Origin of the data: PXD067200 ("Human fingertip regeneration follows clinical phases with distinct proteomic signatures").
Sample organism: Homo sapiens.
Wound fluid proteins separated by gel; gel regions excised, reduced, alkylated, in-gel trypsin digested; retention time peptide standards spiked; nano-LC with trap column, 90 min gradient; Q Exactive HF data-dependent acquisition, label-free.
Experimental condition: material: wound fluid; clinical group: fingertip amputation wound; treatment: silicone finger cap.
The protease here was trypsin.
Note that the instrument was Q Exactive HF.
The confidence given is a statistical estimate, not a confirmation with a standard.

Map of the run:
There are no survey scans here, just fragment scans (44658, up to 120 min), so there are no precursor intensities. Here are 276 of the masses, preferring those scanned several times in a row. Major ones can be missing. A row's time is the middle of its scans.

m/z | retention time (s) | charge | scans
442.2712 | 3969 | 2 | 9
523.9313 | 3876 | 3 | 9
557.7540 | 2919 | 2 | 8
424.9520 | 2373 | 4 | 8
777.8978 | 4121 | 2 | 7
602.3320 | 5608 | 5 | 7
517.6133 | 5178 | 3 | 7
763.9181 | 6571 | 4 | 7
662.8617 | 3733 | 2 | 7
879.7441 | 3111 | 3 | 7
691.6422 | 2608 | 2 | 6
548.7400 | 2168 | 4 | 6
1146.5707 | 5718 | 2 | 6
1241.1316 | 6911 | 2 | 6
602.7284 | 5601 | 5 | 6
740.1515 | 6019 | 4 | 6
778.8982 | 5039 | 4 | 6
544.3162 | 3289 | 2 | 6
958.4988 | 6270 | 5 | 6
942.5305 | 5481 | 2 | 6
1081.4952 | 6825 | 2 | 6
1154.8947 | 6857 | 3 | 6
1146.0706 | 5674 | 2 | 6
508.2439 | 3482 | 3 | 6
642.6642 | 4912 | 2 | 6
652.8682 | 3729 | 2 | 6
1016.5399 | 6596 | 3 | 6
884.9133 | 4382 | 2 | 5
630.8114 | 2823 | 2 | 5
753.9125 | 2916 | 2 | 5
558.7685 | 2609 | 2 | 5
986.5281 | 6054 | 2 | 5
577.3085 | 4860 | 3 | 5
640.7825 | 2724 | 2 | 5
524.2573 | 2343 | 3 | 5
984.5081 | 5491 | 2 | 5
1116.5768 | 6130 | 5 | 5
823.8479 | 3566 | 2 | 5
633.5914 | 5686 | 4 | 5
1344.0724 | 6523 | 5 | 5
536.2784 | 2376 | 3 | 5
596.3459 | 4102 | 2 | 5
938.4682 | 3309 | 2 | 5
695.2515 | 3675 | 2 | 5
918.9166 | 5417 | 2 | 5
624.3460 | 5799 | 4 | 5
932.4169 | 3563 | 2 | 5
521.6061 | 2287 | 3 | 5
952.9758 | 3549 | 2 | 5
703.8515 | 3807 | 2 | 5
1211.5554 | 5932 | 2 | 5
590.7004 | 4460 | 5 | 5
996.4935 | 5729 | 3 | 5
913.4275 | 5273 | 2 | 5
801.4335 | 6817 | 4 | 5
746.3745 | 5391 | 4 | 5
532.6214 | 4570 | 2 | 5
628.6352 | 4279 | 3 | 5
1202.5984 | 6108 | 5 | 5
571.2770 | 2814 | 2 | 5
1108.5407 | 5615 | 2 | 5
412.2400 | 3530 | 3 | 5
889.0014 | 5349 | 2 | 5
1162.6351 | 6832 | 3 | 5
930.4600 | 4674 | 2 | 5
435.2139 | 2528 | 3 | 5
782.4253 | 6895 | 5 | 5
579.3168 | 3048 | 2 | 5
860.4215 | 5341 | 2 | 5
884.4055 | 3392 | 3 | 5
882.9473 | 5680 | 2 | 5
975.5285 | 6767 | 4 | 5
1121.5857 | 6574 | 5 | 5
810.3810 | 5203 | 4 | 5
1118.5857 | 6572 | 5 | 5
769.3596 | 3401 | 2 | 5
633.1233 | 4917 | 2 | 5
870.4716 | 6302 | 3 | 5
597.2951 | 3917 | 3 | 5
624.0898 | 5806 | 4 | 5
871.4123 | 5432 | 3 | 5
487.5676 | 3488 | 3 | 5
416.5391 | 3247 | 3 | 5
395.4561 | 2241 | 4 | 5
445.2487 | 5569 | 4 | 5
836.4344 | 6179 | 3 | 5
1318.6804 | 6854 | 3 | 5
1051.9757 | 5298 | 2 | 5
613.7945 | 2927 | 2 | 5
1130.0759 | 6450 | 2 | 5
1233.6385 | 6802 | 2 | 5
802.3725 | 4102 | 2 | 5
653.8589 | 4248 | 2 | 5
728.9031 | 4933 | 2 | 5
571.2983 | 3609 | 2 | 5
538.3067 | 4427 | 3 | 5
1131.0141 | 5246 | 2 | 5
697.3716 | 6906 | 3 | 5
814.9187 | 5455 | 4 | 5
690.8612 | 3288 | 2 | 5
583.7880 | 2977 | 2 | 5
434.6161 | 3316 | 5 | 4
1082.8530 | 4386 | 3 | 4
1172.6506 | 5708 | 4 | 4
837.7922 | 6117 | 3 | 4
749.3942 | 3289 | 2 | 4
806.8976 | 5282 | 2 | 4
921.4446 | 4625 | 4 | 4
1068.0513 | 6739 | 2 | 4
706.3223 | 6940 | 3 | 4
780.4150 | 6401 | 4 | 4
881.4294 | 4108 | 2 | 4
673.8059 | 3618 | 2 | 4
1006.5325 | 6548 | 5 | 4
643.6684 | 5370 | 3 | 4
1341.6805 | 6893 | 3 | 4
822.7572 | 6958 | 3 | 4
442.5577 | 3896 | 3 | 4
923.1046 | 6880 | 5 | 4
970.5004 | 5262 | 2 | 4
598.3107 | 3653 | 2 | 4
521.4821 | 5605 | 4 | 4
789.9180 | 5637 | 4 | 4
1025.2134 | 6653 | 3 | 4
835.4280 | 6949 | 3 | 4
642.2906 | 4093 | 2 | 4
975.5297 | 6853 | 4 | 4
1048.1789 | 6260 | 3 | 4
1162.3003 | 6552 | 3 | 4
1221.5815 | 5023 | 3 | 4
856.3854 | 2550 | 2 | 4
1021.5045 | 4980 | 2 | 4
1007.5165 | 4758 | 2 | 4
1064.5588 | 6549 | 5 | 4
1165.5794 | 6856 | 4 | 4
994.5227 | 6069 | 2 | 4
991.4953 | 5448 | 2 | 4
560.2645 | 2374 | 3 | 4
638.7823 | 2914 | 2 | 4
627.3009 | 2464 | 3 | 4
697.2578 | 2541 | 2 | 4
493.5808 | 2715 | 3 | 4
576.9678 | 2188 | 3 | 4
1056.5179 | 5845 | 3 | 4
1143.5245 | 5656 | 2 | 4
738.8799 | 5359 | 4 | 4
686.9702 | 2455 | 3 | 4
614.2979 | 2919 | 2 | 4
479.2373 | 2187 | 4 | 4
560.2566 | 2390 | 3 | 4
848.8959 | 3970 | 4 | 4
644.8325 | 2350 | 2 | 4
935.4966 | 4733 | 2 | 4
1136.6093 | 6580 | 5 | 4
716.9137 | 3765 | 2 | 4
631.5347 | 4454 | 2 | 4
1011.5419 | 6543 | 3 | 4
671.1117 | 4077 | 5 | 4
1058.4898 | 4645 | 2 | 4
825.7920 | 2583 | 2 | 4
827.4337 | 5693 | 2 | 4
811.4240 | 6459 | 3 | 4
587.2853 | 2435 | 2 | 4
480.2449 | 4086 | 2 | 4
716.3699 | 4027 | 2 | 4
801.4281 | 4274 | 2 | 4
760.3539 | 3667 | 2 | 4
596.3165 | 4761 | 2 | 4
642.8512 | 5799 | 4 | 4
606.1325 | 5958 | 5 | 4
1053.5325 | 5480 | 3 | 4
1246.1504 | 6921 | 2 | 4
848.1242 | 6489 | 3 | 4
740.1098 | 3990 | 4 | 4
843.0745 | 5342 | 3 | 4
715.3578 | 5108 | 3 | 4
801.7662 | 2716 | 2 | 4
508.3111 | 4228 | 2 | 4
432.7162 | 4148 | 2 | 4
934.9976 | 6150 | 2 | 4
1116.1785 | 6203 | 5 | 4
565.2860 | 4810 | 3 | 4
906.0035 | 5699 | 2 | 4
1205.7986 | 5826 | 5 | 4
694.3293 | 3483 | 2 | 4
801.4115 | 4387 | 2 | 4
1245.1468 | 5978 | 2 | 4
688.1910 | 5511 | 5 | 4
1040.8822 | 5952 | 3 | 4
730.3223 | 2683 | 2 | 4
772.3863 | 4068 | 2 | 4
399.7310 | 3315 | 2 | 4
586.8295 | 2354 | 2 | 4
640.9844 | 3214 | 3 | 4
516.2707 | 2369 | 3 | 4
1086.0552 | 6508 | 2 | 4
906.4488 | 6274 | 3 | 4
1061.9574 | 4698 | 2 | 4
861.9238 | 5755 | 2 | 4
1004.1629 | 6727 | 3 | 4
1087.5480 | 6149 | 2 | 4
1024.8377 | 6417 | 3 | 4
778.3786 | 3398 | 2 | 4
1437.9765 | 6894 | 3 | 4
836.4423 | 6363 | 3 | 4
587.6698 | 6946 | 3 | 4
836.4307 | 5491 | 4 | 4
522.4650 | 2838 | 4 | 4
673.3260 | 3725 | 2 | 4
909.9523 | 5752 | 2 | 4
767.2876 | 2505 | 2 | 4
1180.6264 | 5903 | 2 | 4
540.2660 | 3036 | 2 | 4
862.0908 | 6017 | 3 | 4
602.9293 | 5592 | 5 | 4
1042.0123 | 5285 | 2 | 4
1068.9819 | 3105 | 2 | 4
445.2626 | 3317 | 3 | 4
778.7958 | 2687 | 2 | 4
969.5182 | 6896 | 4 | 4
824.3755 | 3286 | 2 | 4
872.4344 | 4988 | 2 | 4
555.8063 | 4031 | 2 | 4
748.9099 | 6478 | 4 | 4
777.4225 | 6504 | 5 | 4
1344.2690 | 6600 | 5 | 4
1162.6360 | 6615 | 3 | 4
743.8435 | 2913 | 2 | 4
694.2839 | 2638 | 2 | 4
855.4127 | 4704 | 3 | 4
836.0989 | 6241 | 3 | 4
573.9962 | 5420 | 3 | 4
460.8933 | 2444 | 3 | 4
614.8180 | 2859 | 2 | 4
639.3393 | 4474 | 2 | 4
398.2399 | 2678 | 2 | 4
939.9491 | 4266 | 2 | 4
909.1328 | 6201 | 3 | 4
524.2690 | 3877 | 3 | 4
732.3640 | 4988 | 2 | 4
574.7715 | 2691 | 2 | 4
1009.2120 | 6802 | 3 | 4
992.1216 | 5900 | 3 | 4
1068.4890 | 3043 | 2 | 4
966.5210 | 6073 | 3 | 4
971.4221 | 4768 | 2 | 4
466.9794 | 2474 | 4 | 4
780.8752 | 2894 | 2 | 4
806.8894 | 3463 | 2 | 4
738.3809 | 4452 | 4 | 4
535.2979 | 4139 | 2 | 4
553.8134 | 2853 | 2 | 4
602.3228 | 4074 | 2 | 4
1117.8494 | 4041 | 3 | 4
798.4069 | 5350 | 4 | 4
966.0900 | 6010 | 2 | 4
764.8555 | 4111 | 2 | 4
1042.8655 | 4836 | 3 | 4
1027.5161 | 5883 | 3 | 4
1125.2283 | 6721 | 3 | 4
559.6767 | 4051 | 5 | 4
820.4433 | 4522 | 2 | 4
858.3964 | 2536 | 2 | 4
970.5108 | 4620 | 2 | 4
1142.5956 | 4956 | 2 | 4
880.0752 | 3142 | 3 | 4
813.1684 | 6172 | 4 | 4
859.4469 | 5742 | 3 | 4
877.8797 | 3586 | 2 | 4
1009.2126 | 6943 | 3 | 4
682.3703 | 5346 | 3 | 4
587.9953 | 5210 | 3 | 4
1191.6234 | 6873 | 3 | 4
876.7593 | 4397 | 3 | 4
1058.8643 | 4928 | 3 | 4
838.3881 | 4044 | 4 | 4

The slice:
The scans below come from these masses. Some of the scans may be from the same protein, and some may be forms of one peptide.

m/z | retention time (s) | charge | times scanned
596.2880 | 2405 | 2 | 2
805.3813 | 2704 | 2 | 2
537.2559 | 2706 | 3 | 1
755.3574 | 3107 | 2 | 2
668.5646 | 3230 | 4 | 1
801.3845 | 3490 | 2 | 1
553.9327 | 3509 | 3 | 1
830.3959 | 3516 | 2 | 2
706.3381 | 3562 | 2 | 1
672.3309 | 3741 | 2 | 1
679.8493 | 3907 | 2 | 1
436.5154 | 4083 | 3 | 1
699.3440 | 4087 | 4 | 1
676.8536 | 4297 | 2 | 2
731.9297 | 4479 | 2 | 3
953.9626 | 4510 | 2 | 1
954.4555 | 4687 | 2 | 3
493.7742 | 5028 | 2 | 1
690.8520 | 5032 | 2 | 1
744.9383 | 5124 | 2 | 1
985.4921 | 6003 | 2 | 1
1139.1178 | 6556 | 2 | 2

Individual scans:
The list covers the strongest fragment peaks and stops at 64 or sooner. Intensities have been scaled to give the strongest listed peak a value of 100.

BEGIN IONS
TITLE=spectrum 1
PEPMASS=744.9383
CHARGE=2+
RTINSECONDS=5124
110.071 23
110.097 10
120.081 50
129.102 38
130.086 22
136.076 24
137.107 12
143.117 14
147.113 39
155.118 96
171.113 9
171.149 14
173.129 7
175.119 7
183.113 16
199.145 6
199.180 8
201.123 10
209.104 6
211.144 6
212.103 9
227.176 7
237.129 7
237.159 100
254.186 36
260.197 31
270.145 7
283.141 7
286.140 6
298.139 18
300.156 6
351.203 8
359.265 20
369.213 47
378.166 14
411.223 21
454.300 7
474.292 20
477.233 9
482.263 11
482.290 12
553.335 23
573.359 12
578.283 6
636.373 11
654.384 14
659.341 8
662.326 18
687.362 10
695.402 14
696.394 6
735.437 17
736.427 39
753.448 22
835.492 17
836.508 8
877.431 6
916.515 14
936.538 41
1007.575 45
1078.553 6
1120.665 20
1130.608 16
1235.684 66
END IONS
Labelled peaks: 129.102 = y1-H2O; 130.086 = y1-NH3; 136.076 = imm. Y; 147.113 = y1; 173.129 = internal-TV-CO; 183.113 = internal-TV-H2O; 201.123 = internal-TV; 237.159 = b2-NH3; 254.186 = b2; 260.197 = y2; 300.156 = internal-DLA; 351.203 = b3-H2O; 359.265 = y3; 369.213 = b3; 378.166 = internal-YVD; 474.292 = y4; 477.233 = internal-VYVD; 553.335 = b5; 573.359 = y5; 636.373 = b6-H2O; 654.384 = b6; 735.437 = b7-H2O; 736.427 = y6; 753.448 = b7; 835.492 = y7; 916.515 = b8; 936.538 = y8; 1007.575 = y9; 1120.665 = y10; 1130.608 = b10; 1235.684 = y11
What it could be:
  [+26.0157]-VKDLATVYVDVLK (prob. 0.85)

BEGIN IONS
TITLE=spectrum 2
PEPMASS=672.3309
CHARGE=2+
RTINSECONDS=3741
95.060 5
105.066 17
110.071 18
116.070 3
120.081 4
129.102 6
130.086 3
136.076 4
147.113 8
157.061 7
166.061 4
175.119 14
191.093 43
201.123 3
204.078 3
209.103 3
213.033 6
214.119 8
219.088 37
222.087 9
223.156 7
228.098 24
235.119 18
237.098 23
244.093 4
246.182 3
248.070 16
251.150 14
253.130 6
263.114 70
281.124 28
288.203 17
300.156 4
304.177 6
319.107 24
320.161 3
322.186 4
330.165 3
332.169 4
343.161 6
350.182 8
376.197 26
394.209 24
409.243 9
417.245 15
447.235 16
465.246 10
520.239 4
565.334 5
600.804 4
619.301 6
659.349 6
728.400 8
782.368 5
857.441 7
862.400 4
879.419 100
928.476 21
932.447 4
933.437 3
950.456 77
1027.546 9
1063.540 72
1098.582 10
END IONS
Labelled peaks: 110.071 = imm. H; 116.070 = a1; 136.076 = imm. Y; 175.119 = y1; 223.156 = internal-HL-CO; 251.150 = internal-HL; 253.130 = a2; 263.114 = b2-H2O; 281.124 = b2; 288.203 = y2; 322.186 = internal-HLA; 376.197 = b3-H2O; 394.209 = b3; 417.245 = y3; 447.235 = b4-H2O; 465.246 = b4; 600.804 = y10^2; 619.301 = y5; 782.368 = y6; 862.400 = y7-NH3; 879.419 = y7; 932.447 = y8-H2O; 933.437 = y8-NH3; 950.456 = y8; 1063.540 = y9
What it could be:
  [+42.0106]-THLAPYSDELR (prob. 0.90)

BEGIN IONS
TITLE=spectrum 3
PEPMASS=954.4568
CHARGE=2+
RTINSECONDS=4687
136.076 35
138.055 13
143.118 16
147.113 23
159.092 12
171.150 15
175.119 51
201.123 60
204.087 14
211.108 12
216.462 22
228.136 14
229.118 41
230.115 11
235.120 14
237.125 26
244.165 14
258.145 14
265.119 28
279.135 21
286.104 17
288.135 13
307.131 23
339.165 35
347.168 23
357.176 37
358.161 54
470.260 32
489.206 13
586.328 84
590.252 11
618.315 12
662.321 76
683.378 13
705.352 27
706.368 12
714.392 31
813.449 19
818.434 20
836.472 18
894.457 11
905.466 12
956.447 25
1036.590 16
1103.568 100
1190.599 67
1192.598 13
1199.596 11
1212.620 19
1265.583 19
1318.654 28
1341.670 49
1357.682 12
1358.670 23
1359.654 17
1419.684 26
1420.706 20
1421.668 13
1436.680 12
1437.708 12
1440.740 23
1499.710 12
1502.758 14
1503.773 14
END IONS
Labelled peaks: 175.119 = y1; 201.123 = a2; 211.108 = b2-H2O; 229.118 = b2; 258.145 = internal-SLG; 347.168 = y3; 358.161 = b3; 489.206 = b4; 590.252 = b5; 618.315 = y6; 705.352 = y7; 818.434 = y8; 905.466 = y9; 1190.599 = y12; 1318.654 = y13
What it could be:
  DIQ[+0.9840]MTQTPSSLSASLGDR (prob. 0.95)

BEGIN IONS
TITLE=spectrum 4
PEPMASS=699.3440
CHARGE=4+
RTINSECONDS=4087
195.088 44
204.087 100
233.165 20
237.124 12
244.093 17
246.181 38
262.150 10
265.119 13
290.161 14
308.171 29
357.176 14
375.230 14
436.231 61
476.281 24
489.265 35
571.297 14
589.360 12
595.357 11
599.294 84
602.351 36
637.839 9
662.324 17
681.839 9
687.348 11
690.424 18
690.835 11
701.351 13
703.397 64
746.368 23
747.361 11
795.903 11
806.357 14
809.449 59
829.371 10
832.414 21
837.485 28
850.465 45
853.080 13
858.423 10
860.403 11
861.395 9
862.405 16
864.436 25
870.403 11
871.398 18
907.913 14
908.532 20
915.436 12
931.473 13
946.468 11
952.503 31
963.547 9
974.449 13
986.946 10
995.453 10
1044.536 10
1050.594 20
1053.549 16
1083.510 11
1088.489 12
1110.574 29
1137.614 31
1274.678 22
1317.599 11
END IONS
Labelled peaks: 195.088 = b2; 290.161 = b3-H2O; 308.171 = b3; 357.176 = internal-LNE; 436.231 = b4; 571.297 = a5; 599.294 = b5; 746.368 = b6; 806.357 = b14-NH3^2; 832.414 = a7; 860.403 = b7; 862.405 = b15-H2O^2; 871.398 = b15^2; 974.449 = b8; 1088.489 = b9; 1317.599 = b11
What it could be:
  HGIQYFNNNTQHSSLFM[+15.9949]LNEVKR with an M+1 precursor (prob. 0.75)
  HGIQYFNNNTQHSSLFM[+15.9949]LN[+0.9840]EVKR (prob. 0.15)
The 1 Da shift has two readings: isotope or deamidation.

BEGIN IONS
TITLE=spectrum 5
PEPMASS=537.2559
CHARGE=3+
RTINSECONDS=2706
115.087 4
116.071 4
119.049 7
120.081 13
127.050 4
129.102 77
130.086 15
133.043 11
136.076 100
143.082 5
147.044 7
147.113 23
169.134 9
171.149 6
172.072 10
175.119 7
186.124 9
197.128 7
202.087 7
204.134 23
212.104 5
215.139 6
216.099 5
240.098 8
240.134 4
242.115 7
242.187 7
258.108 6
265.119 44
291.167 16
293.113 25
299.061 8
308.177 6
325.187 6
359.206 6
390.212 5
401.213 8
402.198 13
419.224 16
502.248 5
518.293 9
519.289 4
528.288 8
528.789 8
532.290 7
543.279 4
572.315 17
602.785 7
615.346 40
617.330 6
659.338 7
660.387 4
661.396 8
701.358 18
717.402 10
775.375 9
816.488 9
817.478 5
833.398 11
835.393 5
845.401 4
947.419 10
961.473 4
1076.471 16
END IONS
Labelled peaks: 129.102 = y1-H2O; 130.086 = y1-NH3; 133.043 = imm. C(cam); 136.076 = imm. Y; 147.113 = y1; 169.134 = internal-PV-CO; 186.124 = y2-H2O; 197.128 = internal-PV; 204.134 = y2; 216.099 = internal-QS; 242.187 = internal-IK; 265.119 = a2; 291.167 = y3; 293.113 = b2; 308.177 = y6^2; 325.187 = internal-PVQ; 401.213 = y4-H2O; 402.198 = y4-NH3; 419.224 = y4; 518.293 = y5; 602.785 = y11^2; 615.346 = y6; 775.375 = y7; 947.419 = y9; 1076.471 = y10
What it could be:
  YEIKEGDC[+57.0215]PVQSGK (prob. 0.99)

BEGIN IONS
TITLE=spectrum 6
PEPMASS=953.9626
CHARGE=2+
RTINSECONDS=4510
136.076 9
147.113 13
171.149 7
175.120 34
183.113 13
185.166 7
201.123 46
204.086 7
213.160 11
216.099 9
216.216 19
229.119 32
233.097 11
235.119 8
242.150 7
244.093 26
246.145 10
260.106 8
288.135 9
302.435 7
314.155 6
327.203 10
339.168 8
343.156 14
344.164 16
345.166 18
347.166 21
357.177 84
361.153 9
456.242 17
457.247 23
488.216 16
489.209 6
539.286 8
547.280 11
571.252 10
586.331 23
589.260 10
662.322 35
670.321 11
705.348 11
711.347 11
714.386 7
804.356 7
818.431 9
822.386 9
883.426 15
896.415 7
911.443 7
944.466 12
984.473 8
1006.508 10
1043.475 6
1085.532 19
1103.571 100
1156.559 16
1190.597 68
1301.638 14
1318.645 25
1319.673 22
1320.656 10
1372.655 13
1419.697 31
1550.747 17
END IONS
Against scan 3, the neutral mass is about 0.99 Da lighter. Shared peaks include that scan's b2, y1, y3, y7, y8, y12 and y13. Shifted by that mass: scan 3's b3 to 357.177, b4 to 488.216, b5 to 589.260.
Labelled peaks: 175.120 = y1; 201.123 = a2; 229.119 = b2; 242.150 = internal-IQ; 260.106 = internal-QM; 339.168 = b3-H2O; 347.166 = y3; 357.177 = b3; 361.153 = internal-QMT; 488.216 = b4; 489.209 = internal-QMTQ; 547.280 = y5; 571.252 = b5-H2O; 589.260 = b5; 705.348 = y7; 818.431 = y8; 1190.597 = y12; 1301.638 = y13-NH3; 1318.645 = y13; 1419.697 = y14; 1550.747 = y15
What it could be:
  DIQMTQTPSSLSASLGDR (prob. 0.99)

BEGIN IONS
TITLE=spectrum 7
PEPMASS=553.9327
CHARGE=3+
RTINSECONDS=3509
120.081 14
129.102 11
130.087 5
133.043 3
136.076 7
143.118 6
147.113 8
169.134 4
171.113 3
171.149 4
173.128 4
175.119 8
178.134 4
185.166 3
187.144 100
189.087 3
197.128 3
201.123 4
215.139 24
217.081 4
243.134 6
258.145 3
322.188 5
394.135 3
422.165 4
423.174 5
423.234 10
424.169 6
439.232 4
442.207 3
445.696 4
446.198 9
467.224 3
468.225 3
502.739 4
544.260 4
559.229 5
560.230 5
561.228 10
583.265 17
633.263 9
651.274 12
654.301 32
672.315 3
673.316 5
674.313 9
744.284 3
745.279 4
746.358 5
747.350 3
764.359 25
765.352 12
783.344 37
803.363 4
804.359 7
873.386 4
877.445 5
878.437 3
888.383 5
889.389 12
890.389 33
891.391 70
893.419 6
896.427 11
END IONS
Labelled peaks: 120.081 = imm. F; 133.043 = imm. C(cam); 175.119 = y1; 322.188 = y2; 423.234 = y3; 583.265 = y4; 633.263 = b6-H2O; 651.274 = b6; 654.301 = y5; 746.358 = b7-H2O; 764.359 = b7; 783.344 = y6; 877.445 = b8; 896.427 = y7
What it could be:
  KC[+57.0215]STSSLLEAC[+57.0215]TFR (prob. 0.99)

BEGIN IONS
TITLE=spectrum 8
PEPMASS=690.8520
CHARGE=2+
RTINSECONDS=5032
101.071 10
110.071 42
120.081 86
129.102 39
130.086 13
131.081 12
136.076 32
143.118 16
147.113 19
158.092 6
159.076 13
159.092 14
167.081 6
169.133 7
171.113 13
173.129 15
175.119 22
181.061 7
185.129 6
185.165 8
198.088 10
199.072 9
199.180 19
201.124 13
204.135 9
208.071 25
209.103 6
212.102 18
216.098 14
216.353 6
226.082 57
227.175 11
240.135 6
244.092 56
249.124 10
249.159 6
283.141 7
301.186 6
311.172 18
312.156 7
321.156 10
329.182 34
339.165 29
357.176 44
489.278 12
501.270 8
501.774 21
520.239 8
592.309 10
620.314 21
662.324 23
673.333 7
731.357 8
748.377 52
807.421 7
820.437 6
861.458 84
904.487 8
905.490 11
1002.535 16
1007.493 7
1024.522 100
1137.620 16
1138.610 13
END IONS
Labelled peaks: 101.071 = imm. Q; 136.076 = imm. Y; 158.092 = y1-NH3; 173.129 = internal-SL-CO; 175.119 = y1; 201.124 = internal-SL; 216.098 = a2; 226.082 = b2-H2O; 244.092 = b2; 329.182 = a3; 339.165 = b3-H2O; 357.176 = b3; 489.278 = y4; 520.239 = b4; 620.314 = y5; 731.357 = y6-NH3; 748.377 = y6; 861.458 = y7; 1007.493 = y8-NH3; 1024.522 = y8; 1137.620 = y9
What it could be:
  [+27.9949]-NTLYLQMNSLR (prob. 0.70)
  NT[+27.9949]LYLQMNSLR (prob. 0.20)
Localization is not certain.

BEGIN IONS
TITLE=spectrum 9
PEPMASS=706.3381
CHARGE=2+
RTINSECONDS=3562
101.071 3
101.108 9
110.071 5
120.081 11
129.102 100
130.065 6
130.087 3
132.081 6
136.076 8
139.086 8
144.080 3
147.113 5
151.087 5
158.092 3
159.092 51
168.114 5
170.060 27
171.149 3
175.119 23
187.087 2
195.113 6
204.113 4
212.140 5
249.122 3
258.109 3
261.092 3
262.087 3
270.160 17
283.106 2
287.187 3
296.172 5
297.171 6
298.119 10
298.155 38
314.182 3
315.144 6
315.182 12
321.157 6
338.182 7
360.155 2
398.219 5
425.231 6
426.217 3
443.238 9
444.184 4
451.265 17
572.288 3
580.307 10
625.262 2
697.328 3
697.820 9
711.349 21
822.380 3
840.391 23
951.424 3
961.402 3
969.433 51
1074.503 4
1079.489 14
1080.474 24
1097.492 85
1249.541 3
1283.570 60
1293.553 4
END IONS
Labelled peaks: 101.071 = imm. Q; 101.108 = a1; 136.076 = imm. Y; 158.092 = y1-NH3; 159.092 = imm. W; 175.119 = y1; 258.109 = internal-QE; 261.092 = internal-EM; 287.187 = a2; 297.171 = b2-H2O; 298.155 = b2-NH3; 315.144 = internal-WQ; 315.182 = b2; 321.157 = y2-NH3; 338.182 = y2; 425.231 = b3-H2O; 426.217 = b3-NH3; 443.238 = b3; 444.184 = internal-WQE; 451.265 = y3; 572.288 = b4; 580.307 = y4; 697.328 = precursor-H2O^2; 697.820 = precursor-NH3^2; 711.349 = y5; 822.380 = y6-H2O; 840.391 = y6; 951.424 = y7-H2O; 961.402 = b7; 969.433 = y7; 1074.503 = b8; 1079.489 = y8-H2O; 1080.474 = y8-NH3; 1097.492 = y8; 1283.570 = y9
What it could be:
  KWQEEMELYR (prob. 0.99)

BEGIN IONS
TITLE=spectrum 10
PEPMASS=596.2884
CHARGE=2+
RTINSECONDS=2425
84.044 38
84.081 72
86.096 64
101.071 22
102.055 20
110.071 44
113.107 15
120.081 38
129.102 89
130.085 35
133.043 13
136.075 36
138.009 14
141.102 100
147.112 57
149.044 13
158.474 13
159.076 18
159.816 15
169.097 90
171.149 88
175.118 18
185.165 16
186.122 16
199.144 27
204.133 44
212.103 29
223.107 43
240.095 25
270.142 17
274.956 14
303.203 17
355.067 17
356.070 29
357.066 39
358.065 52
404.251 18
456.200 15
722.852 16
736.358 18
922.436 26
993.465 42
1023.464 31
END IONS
Labelled peaks: 84.044 = imm. E-H2O; 84.081 = imm. K-NH3; 102.055 = imm. E; 129.102 = y1-H2O; 130.085 = y1-NH3; 133.043 = imm. C(cam); 141.102 = a2; 147.112 = y1; 169.097 = b2; 186.122 = y2-H2O; 204.133 = y2; 270.142 = b3; 303.203 = y3; 404.251 = y4; 456.200 = b5; 736.358 = y7; 922.436 = y9; 1023.464 = y10
What it could be:
  [+26.0157]-AATGEC[+57.0215]TATVGK (prob. 0.85)

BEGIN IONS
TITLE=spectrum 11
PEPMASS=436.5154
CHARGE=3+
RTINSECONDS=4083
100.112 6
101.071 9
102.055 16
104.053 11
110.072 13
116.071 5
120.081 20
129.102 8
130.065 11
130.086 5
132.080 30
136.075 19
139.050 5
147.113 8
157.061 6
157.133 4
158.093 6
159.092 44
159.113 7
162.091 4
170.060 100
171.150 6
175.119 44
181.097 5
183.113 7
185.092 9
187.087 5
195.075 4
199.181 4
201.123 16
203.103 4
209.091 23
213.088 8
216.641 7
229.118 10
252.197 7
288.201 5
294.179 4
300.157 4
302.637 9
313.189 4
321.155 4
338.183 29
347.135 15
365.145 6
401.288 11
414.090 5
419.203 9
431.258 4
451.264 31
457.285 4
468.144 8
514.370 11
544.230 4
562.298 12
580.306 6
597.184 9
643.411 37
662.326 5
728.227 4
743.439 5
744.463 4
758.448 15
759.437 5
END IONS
Relative to scan 9, the neutral mass is about 104.14 Da lighter. Shared peaks include that scan's y1, y2, y3 and y4. Shifted by that mass: scan 9's b4 to 468.144 (b3 here).
Labelled peaks: 101.071 = imm. Q; 102.055 = imm. E; 104.053 = imm. M; 136.075 = imm. Y; 158.093 = y1-NH3; 159.092 = imm. W; 175.119 = y1; 321.155 = y2-NH3; 338.183 = y2; 414.090 = internal-E[+23.9581]EM; 451.264 = y3; 468.144 = b3; 562.298 = y4-H2O; 580.306 = y4; 597.184 = b4; 728.227 = b5
What it could be:
  WQEEMELYR + an aluminium ion in place of three protons (+23.958 Da) (site open) (prob. 0.90)

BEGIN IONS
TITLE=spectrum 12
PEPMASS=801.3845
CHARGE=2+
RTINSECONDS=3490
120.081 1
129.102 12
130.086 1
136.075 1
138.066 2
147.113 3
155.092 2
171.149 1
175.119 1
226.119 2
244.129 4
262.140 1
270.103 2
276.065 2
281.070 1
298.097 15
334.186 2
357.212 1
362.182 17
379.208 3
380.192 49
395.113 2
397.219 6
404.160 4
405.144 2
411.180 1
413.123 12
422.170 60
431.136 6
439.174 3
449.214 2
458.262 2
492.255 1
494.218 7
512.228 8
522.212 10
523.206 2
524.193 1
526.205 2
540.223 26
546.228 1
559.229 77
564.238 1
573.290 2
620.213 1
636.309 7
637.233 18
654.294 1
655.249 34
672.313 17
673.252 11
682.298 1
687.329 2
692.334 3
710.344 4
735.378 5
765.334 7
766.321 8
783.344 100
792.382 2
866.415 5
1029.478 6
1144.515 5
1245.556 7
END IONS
Labelled peaks: 136.075 = imm. Y; 175.119 = y1; 357.212 = b3; 458.262 = b4; 492.255 = y4; 564.238 = y10-NH3^2; 573.290 = b5; 636.309 = y6; 687.329 = y12^2; 735.378 = y7; 792.382 = precursor-H2O^2; 866.415 = y8; 1029.478 = y9; 1144.515 = y10; 1245.556 = y11
What it could be:
  IDKTDYMVGSYGPR (prob. 0.90)

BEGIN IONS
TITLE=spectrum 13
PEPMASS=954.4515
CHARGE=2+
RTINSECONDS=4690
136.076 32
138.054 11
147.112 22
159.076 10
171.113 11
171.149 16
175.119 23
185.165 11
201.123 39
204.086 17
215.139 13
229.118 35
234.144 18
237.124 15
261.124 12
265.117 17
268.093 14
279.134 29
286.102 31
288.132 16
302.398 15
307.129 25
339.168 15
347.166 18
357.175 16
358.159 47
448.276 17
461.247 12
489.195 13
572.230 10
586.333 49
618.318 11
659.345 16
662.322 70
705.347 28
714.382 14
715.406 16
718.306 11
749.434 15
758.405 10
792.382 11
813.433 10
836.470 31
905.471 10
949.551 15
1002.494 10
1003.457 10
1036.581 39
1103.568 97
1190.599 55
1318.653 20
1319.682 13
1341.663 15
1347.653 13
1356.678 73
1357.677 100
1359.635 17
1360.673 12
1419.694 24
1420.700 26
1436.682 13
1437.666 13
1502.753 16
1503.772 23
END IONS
Same precursor as scan 3 and at about the same time. Shared peaks include that scan's b4, y1, y3, y6, y7, y9, y12 and y13.
Labelled peaks: 175.119 = y1; 201.123 = a2; 229.118 = b2; 347.166 = y3; 358.159 = b3; 489.195 = b4; 572.230 = b5-H2O; 618.318 = y6; 705.347 = y7; 718.306 = b6; 905.471 = y9; 1190.599 = y12; 1318.653 = y13; 1419.694 = y14; 1420.700 = y14 13C
What it could be:
  DIQ[+0.9840]MTQTPSSLSASLGDR (prob. 0.95)

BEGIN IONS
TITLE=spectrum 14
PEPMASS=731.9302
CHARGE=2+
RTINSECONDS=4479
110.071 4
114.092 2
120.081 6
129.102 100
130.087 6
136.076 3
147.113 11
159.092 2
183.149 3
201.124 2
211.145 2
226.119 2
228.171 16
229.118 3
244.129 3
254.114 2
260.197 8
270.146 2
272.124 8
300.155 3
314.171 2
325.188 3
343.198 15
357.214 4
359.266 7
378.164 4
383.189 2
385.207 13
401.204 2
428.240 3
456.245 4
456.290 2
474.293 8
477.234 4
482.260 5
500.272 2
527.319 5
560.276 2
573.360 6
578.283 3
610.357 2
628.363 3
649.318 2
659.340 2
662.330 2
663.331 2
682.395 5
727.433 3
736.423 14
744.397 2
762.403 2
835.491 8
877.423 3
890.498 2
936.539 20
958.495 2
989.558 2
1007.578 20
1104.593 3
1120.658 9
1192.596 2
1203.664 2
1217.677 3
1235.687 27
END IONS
Relative to scan 1, this peptide measures about 26.02 Da lighter. The peaks in common include that scan's y4, y5, y6, y7, y8, y9, y10 and y11. Moved by the same mass: scan 1's b2 to 228.171, b3 to 343.198, b5 to 527.319, b6 to 628.363, b7 to 727.433.
Labelled peaks: 129.102 = y1-H2O; 130.087 = y1-NH3; 136.076 = imm. Y; 147.113 = y1; 201.124 = internal-TV; 211.145 = b2-NH3; 228.171 = b2; 229.118 = internal-DL; 244.129 = internal-KD; 260.197 = y2; 300.155 = internal-DLA; 314.171 = internal-VDV; 325.188 = b3-H2O; 343.198 = b3; 357.214 = internal-KDL; 359.266 = y3; 378.164 = internal-YVD; 401.204 = internal-DLAT; 474.293 = y4; 477.234 = internal-VYVD; 527.319 = b5; 573.360 = y5; 610.357 = b6-H2O; 628.363 = b6; 682.395 = y12^2; 727.433 = b7; 736.423 = y6; 835.491 = y7; 890.498 = b8; 936.539 = y8; 989.558 = b9; 1007.578 = y9; 1104.593 = b10; 1120.658 = y10; 1203.664 = b11; 1217.677 = y11-H2O; 1235.687 = y11
What it could be:
  VKDLATVYVDVLK (prob. 0.99)

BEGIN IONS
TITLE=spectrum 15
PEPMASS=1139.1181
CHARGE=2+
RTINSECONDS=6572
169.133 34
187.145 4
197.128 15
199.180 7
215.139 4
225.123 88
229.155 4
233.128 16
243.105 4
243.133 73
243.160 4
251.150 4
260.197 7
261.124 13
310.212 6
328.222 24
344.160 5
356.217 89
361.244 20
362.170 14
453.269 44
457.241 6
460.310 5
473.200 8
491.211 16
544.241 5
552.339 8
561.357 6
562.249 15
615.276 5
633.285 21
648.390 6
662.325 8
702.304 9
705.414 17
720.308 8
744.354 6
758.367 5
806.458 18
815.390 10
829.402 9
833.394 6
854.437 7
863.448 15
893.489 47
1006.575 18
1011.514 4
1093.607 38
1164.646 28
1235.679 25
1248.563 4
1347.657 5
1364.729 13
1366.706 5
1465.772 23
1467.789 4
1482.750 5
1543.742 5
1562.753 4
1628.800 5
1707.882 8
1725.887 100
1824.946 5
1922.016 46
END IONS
Labelled peaks: 169.133 = internal-PV-CO; 197.128 = internal-PV; 215.139 = a2; 225.123 = b2-H2O; 233.128 = internal-PY-CO; 243.133 = b2; 260.197 = y2; 261.124 = internal-PY; 310.212 = internal-LPV; 328.222 = a3; 344.160 = internal-PYT-H2O; 356.217 = b3; 361.244 = y3; 362.170 = internal-PYT; 453.269 = b4; 457.241 = internal-PVPY; 460.310 = y4; 491.211 = internal-PYTE; 552.339 = b5; 561.357 = y5; 562.249 = internal-PYTEA; 633.285 = internal-PYTEAA; 648.390 = y6; 705.414 = y7; 806.458 = y8; 854.437 = y17-H2O^2; 863.448 = y17^2; 893.489 = y9; 1006.575 = y10; 1093.607 = y11; 1164.646 = y12; 1235.679 = y13; 1364.729 = y14; 1465.772 = y15; 1707.882 = y17-H2O; 1725.887 = y17; 1824.946 = y18; 1922.016 = y19
What it could be:
  [+42.0106]-SLLPVPYTEAASLSTGSTVTIK (prob. 0.99)

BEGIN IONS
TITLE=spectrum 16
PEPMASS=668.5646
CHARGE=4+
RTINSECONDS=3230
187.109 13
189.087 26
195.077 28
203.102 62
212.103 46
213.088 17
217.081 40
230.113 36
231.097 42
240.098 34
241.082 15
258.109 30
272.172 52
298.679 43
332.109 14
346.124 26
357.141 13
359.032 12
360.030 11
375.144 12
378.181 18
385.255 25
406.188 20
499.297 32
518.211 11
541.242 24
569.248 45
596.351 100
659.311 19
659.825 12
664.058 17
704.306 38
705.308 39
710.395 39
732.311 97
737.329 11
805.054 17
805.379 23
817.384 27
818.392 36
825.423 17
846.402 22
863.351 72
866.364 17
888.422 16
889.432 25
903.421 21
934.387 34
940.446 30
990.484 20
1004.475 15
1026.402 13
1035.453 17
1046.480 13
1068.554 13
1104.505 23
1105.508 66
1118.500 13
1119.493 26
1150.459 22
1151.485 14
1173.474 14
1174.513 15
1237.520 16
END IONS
Labelled peaks: 189.087 = a2; 217.081 = b2; 406.188 = y3; 569.248 = y4; 732.311 = y5; 818.392 = y20^3; 1118.500 = y9
What it could be:
  N[+0.9840]TLYLQM[+15.9949]NSLRAEDTAVYYC[+57.0215]AR with an M+2 precursor (prob. 0.40)

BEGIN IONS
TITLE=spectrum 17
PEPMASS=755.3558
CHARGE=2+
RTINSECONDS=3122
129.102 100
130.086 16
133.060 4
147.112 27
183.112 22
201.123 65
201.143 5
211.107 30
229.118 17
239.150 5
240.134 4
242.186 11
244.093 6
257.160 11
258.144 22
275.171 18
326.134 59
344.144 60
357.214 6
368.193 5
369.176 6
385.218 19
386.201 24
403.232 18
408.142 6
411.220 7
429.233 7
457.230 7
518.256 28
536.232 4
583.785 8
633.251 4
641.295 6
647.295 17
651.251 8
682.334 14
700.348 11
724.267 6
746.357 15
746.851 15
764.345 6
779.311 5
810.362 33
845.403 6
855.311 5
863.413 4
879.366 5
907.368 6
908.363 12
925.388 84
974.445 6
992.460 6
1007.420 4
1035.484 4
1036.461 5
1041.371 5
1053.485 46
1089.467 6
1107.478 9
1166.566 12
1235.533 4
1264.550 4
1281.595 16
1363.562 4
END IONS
Labelled peaks: 129.102 = y1-H2O; 130.086 = y1-NH3; 147.112 = y1; 201.123 = a2; 211.107 = b2-H2O; 229.118 = b2; 242.186 = internal-LK; 244.093 = internal-DQ; 257.160 = y2-H2O; 258.144 = y2-NH3; 275.171 = y2; 326.134 = b3-H2O; 344.144 = b3; 357.214 = internal-DLK; 385.218 = y3-H2O; 386.201 = y3-NH3; 403.232 = y3; 408.142 = internal-DYE; 429.233 = a4; 457.230 = b4; 518.256 = y4; 536.232 = internal-KDYE; 583.785 = y9^2; 641.295 = y10^2; 647.295 = y5; 682.334 = b6-H2O; 700.348 = b6; 746.357 = precursor-H2O^2; 746.851 = precursor-NH3^2; 810.362 = y6; 845.403 = b7-H2O; 863.413 = b7; 907.368 = y7-H2O; 908.363 = y7-NH3; 925.388 = y7; 974.445 = b8-H2O; 992.460 = b8; 1035.484 = y8-H2O; 1036.461 = y8-NH3; 1053.485 = y8; 1089.467 = b9-H2O; 1107.478 = b9; 1166.566 = y9; 1235.533 = b10; 1264.550 = y10-NH3; 1281.595 = y10
What it could be:
  EVDLKDYEDQQK (prob. 0.99)

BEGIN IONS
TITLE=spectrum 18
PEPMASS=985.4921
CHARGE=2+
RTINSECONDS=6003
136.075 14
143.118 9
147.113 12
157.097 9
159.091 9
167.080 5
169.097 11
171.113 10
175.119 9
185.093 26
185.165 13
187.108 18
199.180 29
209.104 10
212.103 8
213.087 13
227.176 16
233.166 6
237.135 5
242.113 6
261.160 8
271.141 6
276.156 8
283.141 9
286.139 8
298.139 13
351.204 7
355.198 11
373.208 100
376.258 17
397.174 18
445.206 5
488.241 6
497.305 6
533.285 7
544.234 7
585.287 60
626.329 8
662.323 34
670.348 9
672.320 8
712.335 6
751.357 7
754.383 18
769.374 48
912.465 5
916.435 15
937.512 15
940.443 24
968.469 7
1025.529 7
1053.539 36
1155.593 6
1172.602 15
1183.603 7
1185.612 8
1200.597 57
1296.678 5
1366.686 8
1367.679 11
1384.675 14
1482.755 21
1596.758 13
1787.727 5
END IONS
Labelled peaks: none made
What it could be: unknown

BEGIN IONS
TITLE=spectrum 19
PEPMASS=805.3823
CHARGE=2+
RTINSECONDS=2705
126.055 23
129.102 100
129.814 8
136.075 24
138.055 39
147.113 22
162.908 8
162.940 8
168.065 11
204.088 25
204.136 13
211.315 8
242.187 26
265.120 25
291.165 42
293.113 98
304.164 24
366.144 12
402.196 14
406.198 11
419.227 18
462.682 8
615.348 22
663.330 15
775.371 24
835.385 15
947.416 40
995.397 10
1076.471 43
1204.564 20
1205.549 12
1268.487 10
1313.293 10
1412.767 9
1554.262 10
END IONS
The same neutral mass as scan 5, in a different charge state and at about the same time. Shared peaks include that scan's y1, y2, y3, y4, y6, y7, y9 and y10.
Labelled peaks: 129.102 = y1-H2O; 136.075 = imm. Y; 147.113 = y1; 204.136 = y2; 242.187 = internal-IK; 265.120 = a2; 291.165 = y3; 293.113 = b2; 402.196 = y4-NH3; 406.198 = b3; 419.227 = y4; 615.348 = y6; 663.330 = b5; 775.371 = y7; 835.385 = b7; 947.416 = y9; 1076.471 = y10; 1204.564 = y11
What it could be:
  YEIKEGDC[+57.0215]PVQSGK (prob. 0.99)

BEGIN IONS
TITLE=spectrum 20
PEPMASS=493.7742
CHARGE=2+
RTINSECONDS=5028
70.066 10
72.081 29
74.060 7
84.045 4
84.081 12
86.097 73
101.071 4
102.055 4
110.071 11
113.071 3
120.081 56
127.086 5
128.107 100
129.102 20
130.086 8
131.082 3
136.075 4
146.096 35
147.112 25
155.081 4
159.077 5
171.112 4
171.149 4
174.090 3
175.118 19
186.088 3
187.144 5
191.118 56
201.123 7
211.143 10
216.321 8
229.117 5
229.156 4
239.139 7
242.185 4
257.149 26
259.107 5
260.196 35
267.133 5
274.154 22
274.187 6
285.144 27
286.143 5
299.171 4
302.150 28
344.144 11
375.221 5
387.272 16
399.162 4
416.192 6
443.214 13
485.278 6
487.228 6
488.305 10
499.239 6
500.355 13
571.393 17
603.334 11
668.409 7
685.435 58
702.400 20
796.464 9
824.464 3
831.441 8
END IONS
Labelled peaks: 72.081 = imm. V; 84.045 = imm. E-H2O; 84.081 = imm. K-NH3; 86.097 = imm. L/I; 102.055 = imm. E; 128.107 = a1; 129.102 = y1-H2O; 130.086 = y1-NH3; 147.112 = y1; 201.123 = internal-EV-CO; 229.117 = internal-EV; 242.185 = y2-H2O; 257.149 = a2; 260.196 = y2; 267.133 = b2-H2O; 285.144 = b2; 344.144 = internal-EVD; 375.221 = y3; 443.214 = internal-VDID; 488.305 = y4; 499.239 = b4; 603.334 = y5; 702.400 = y6; 831.441 = y7
What it could be:
  [+42.0106]-LEVDIDIK (prob. 0.90)

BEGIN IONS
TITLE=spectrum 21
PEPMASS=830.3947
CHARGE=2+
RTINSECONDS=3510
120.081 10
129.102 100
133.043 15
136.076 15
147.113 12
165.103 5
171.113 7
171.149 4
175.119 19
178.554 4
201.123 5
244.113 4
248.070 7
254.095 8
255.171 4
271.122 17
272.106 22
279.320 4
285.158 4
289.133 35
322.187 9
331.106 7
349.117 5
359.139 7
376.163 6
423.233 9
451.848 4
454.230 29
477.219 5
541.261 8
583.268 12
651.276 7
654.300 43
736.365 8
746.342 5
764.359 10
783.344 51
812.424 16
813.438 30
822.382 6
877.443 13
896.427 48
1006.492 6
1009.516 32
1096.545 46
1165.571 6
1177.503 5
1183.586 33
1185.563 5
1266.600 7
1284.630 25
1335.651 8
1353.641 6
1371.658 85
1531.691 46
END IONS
The same neutral mass as scan 7, at another charge and at about the same time. The peaks in common include that scan's b8, y1, y2, y3, y4, y5, y6 and y7.
Labelled peaks: 120.081 = imm. F; 133.043 = imm. C(cam); 175.119 = y1; 201.123 = internal-SL; 248.070 = internal-C[+57.0215]S; 271.122 = b2-H2O; 272.106 = b2-NH3; 289.133 = b2; 322.187 = y2; 331.106 = internal-C[+57.0215]ST-H2O; 349.117 = internal-C[+57.0215]ST; 359.139 = b3-NH3; 376.163 = b3; 423.233 = y3; 477.219 = b4; 583.268 = y4; 651.276 = b6; 654.300 = y5; 736.365 = a7; 746.342 = b7-H2O; 764.359 = b7; 783.344 = y6; 877.443 = b8; 896.427 = y7; 1006.492 = b9; 1009.516 = y8; 1096.545 = y9; 1165.571 = y10-H2O; 1183.586 = y10; 1266.600 = y11-H2O; 1284.630 = y11; 1353.641 = y12-H2O; 1371.658 = y12; 1531.691 = y13
What it could be:
  KC[+57.0215]STSSLLEAC[+57.0215]TFR (prob. 0.99)

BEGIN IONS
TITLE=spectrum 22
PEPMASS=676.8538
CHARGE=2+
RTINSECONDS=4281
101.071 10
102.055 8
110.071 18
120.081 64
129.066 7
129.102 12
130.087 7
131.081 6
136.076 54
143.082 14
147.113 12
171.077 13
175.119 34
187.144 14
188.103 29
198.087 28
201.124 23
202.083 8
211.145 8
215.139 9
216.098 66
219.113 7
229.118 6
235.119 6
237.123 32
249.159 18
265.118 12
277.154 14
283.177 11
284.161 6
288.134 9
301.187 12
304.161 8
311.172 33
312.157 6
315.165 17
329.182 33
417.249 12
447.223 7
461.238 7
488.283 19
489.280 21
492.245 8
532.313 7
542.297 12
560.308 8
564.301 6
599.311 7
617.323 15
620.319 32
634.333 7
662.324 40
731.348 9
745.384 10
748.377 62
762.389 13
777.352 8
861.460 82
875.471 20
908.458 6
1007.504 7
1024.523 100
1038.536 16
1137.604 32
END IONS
Labelled peaks: 101.071 = imm. Q; 136.076 = imm. Y; 175.119 = y1; 187.144 = internal-TL-CO; 188.103 = a2; 198.087 = b2-H2O; 201.124 = internal-SL; 202.083 = internal-NS; 215.139 = internal-TL; 216.098 = b2; 249.159 = internal-LY-CO; 277.154 = internal-LY; 301.187 = a3; 311.172 = b3-H2O; 312.157 = b3-NH3; 315.165 = internal-NSL; 329.182 = b3; 489.280 = y4; 492.245 = b4; 560.308 = y9-H2O^2; 620.319 = y5; 731.348 = y6-NH3; 748.377 = y6; 861.460 = y7; 1007.504 = y8-NH3; 1024.523 = y8; 1137.604 = y9
What it could be:
  NTLYLQMNSLR (prob. 0.99)

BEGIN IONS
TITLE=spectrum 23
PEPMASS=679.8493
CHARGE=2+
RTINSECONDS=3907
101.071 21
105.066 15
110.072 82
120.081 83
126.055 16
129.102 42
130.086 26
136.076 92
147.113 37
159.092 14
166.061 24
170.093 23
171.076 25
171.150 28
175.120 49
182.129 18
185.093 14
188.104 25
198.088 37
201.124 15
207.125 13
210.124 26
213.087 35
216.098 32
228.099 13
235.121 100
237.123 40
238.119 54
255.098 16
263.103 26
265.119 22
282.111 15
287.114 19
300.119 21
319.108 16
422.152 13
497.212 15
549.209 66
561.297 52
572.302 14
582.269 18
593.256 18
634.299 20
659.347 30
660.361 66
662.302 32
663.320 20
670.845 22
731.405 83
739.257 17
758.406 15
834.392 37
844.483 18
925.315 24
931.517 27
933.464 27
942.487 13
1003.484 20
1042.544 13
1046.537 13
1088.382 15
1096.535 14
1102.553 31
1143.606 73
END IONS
Labelled peaks: 101.071 = a1; 175.120 = y1; 188.104 = a2; 198.088 = b2-H2O; 216.098 = b2; 300.119 = internal-SPD; 561.297 = y5; 572.302 = y11^2; 660.361 = y6; 670.845 = precursor-H2O^2; 731.405 = y7; 844.483 = y8; 931.517 = y9; 1046.537 = y10; 1143.606 = y11
What it could be:
  QSPDSLAVSLGER (prob. 0.99)

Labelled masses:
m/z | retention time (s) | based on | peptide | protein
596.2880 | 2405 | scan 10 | [+26.0157]-AATGEC[+57.0215]TATVGK | KNG1
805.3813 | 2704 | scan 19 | YEIKEGDC[+57.0215]PVQSGK | KNG1
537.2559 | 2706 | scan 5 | YEIKEGDC[+57.0215]PVQSGK | KNG1
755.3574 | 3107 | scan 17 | EVDLKDYEDQQK | FGA
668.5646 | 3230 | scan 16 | N[+0.9840]TLYLQM[+15.9949]NSLRAEDTAVYYC[+57.0215]AR with an M+2 precursor (only a guess) | IGHV3-74 (or a close relative), if the peptide is right
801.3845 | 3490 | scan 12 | IDKTDYMVGSYGPR | ARHGDIA
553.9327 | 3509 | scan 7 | KC[+57.0215]STSSLLEAC[+57.0215]TFR | TF
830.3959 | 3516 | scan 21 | KC[+57.0215]STSSLLEAC[+57.0215]TFR | TF
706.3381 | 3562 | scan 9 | KWQEEMELYR | APOA1
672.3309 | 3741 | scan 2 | [+42.0106]-THLAPYSDELR | APOA1
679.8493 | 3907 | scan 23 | QSPDSLAVSLGER | IGKV4-1
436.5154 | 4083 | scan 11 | WQEEMELYR + an aluminium ion in place of three protons (+23.958 Da) (site open) | APOA1
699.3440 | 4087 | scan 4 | HGIQYFNNNTQHSSLFM[+15.9949]LNEVKR with an M+1 precursor (uncertain) | KNG1
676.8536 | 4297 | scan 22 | NTLYLQMNSLR | IGHV3-74 (or a close relative)
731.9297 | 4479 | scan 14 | VKDLATVYVDVLK | APOA1
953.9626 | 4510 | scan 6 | DIQMTQTPSSLSASLGDR | -
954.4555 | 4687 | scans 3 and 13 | DIQ[+0.9840]MTQTPSSLSASLGDR | -
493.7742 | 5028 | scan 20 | [+42.0106]-LEVDIDIK | FGA
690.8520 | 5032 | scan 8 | [+27.9949]-NTLYLQMNSLR (site uncertain) | IGHV3-74 (or a close relative)
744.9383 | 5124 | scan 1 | [+26.0157]-VKDLATVYVDVLK | APOA1
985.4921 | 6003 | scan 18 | not assigned | -
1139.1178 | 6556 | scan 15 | [+42.0106]-SLLPVPYTEAASLSTGSTVTIK | CLC

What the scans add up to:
- Scans 1, 2, 9, 11 and 14: 4 peptides of Apolipoprotein A-I (APOA1, P02647). These scans cover residues 35-47, 131-140 and 185-195 of its 267 residues.
- Scans 4, 5, 10 and 19: 3 peptides of Kininogen-1 (KNG1, P01042). These scans cover residues 76-89, 102-113 and 162-184 of its 644 residues.
- Scans 17 and 20: 2 peptides of Fibrinogen alpha chain (FGA, P02671). These scans cover residues 169-176 and 191-202 of its 866 residues.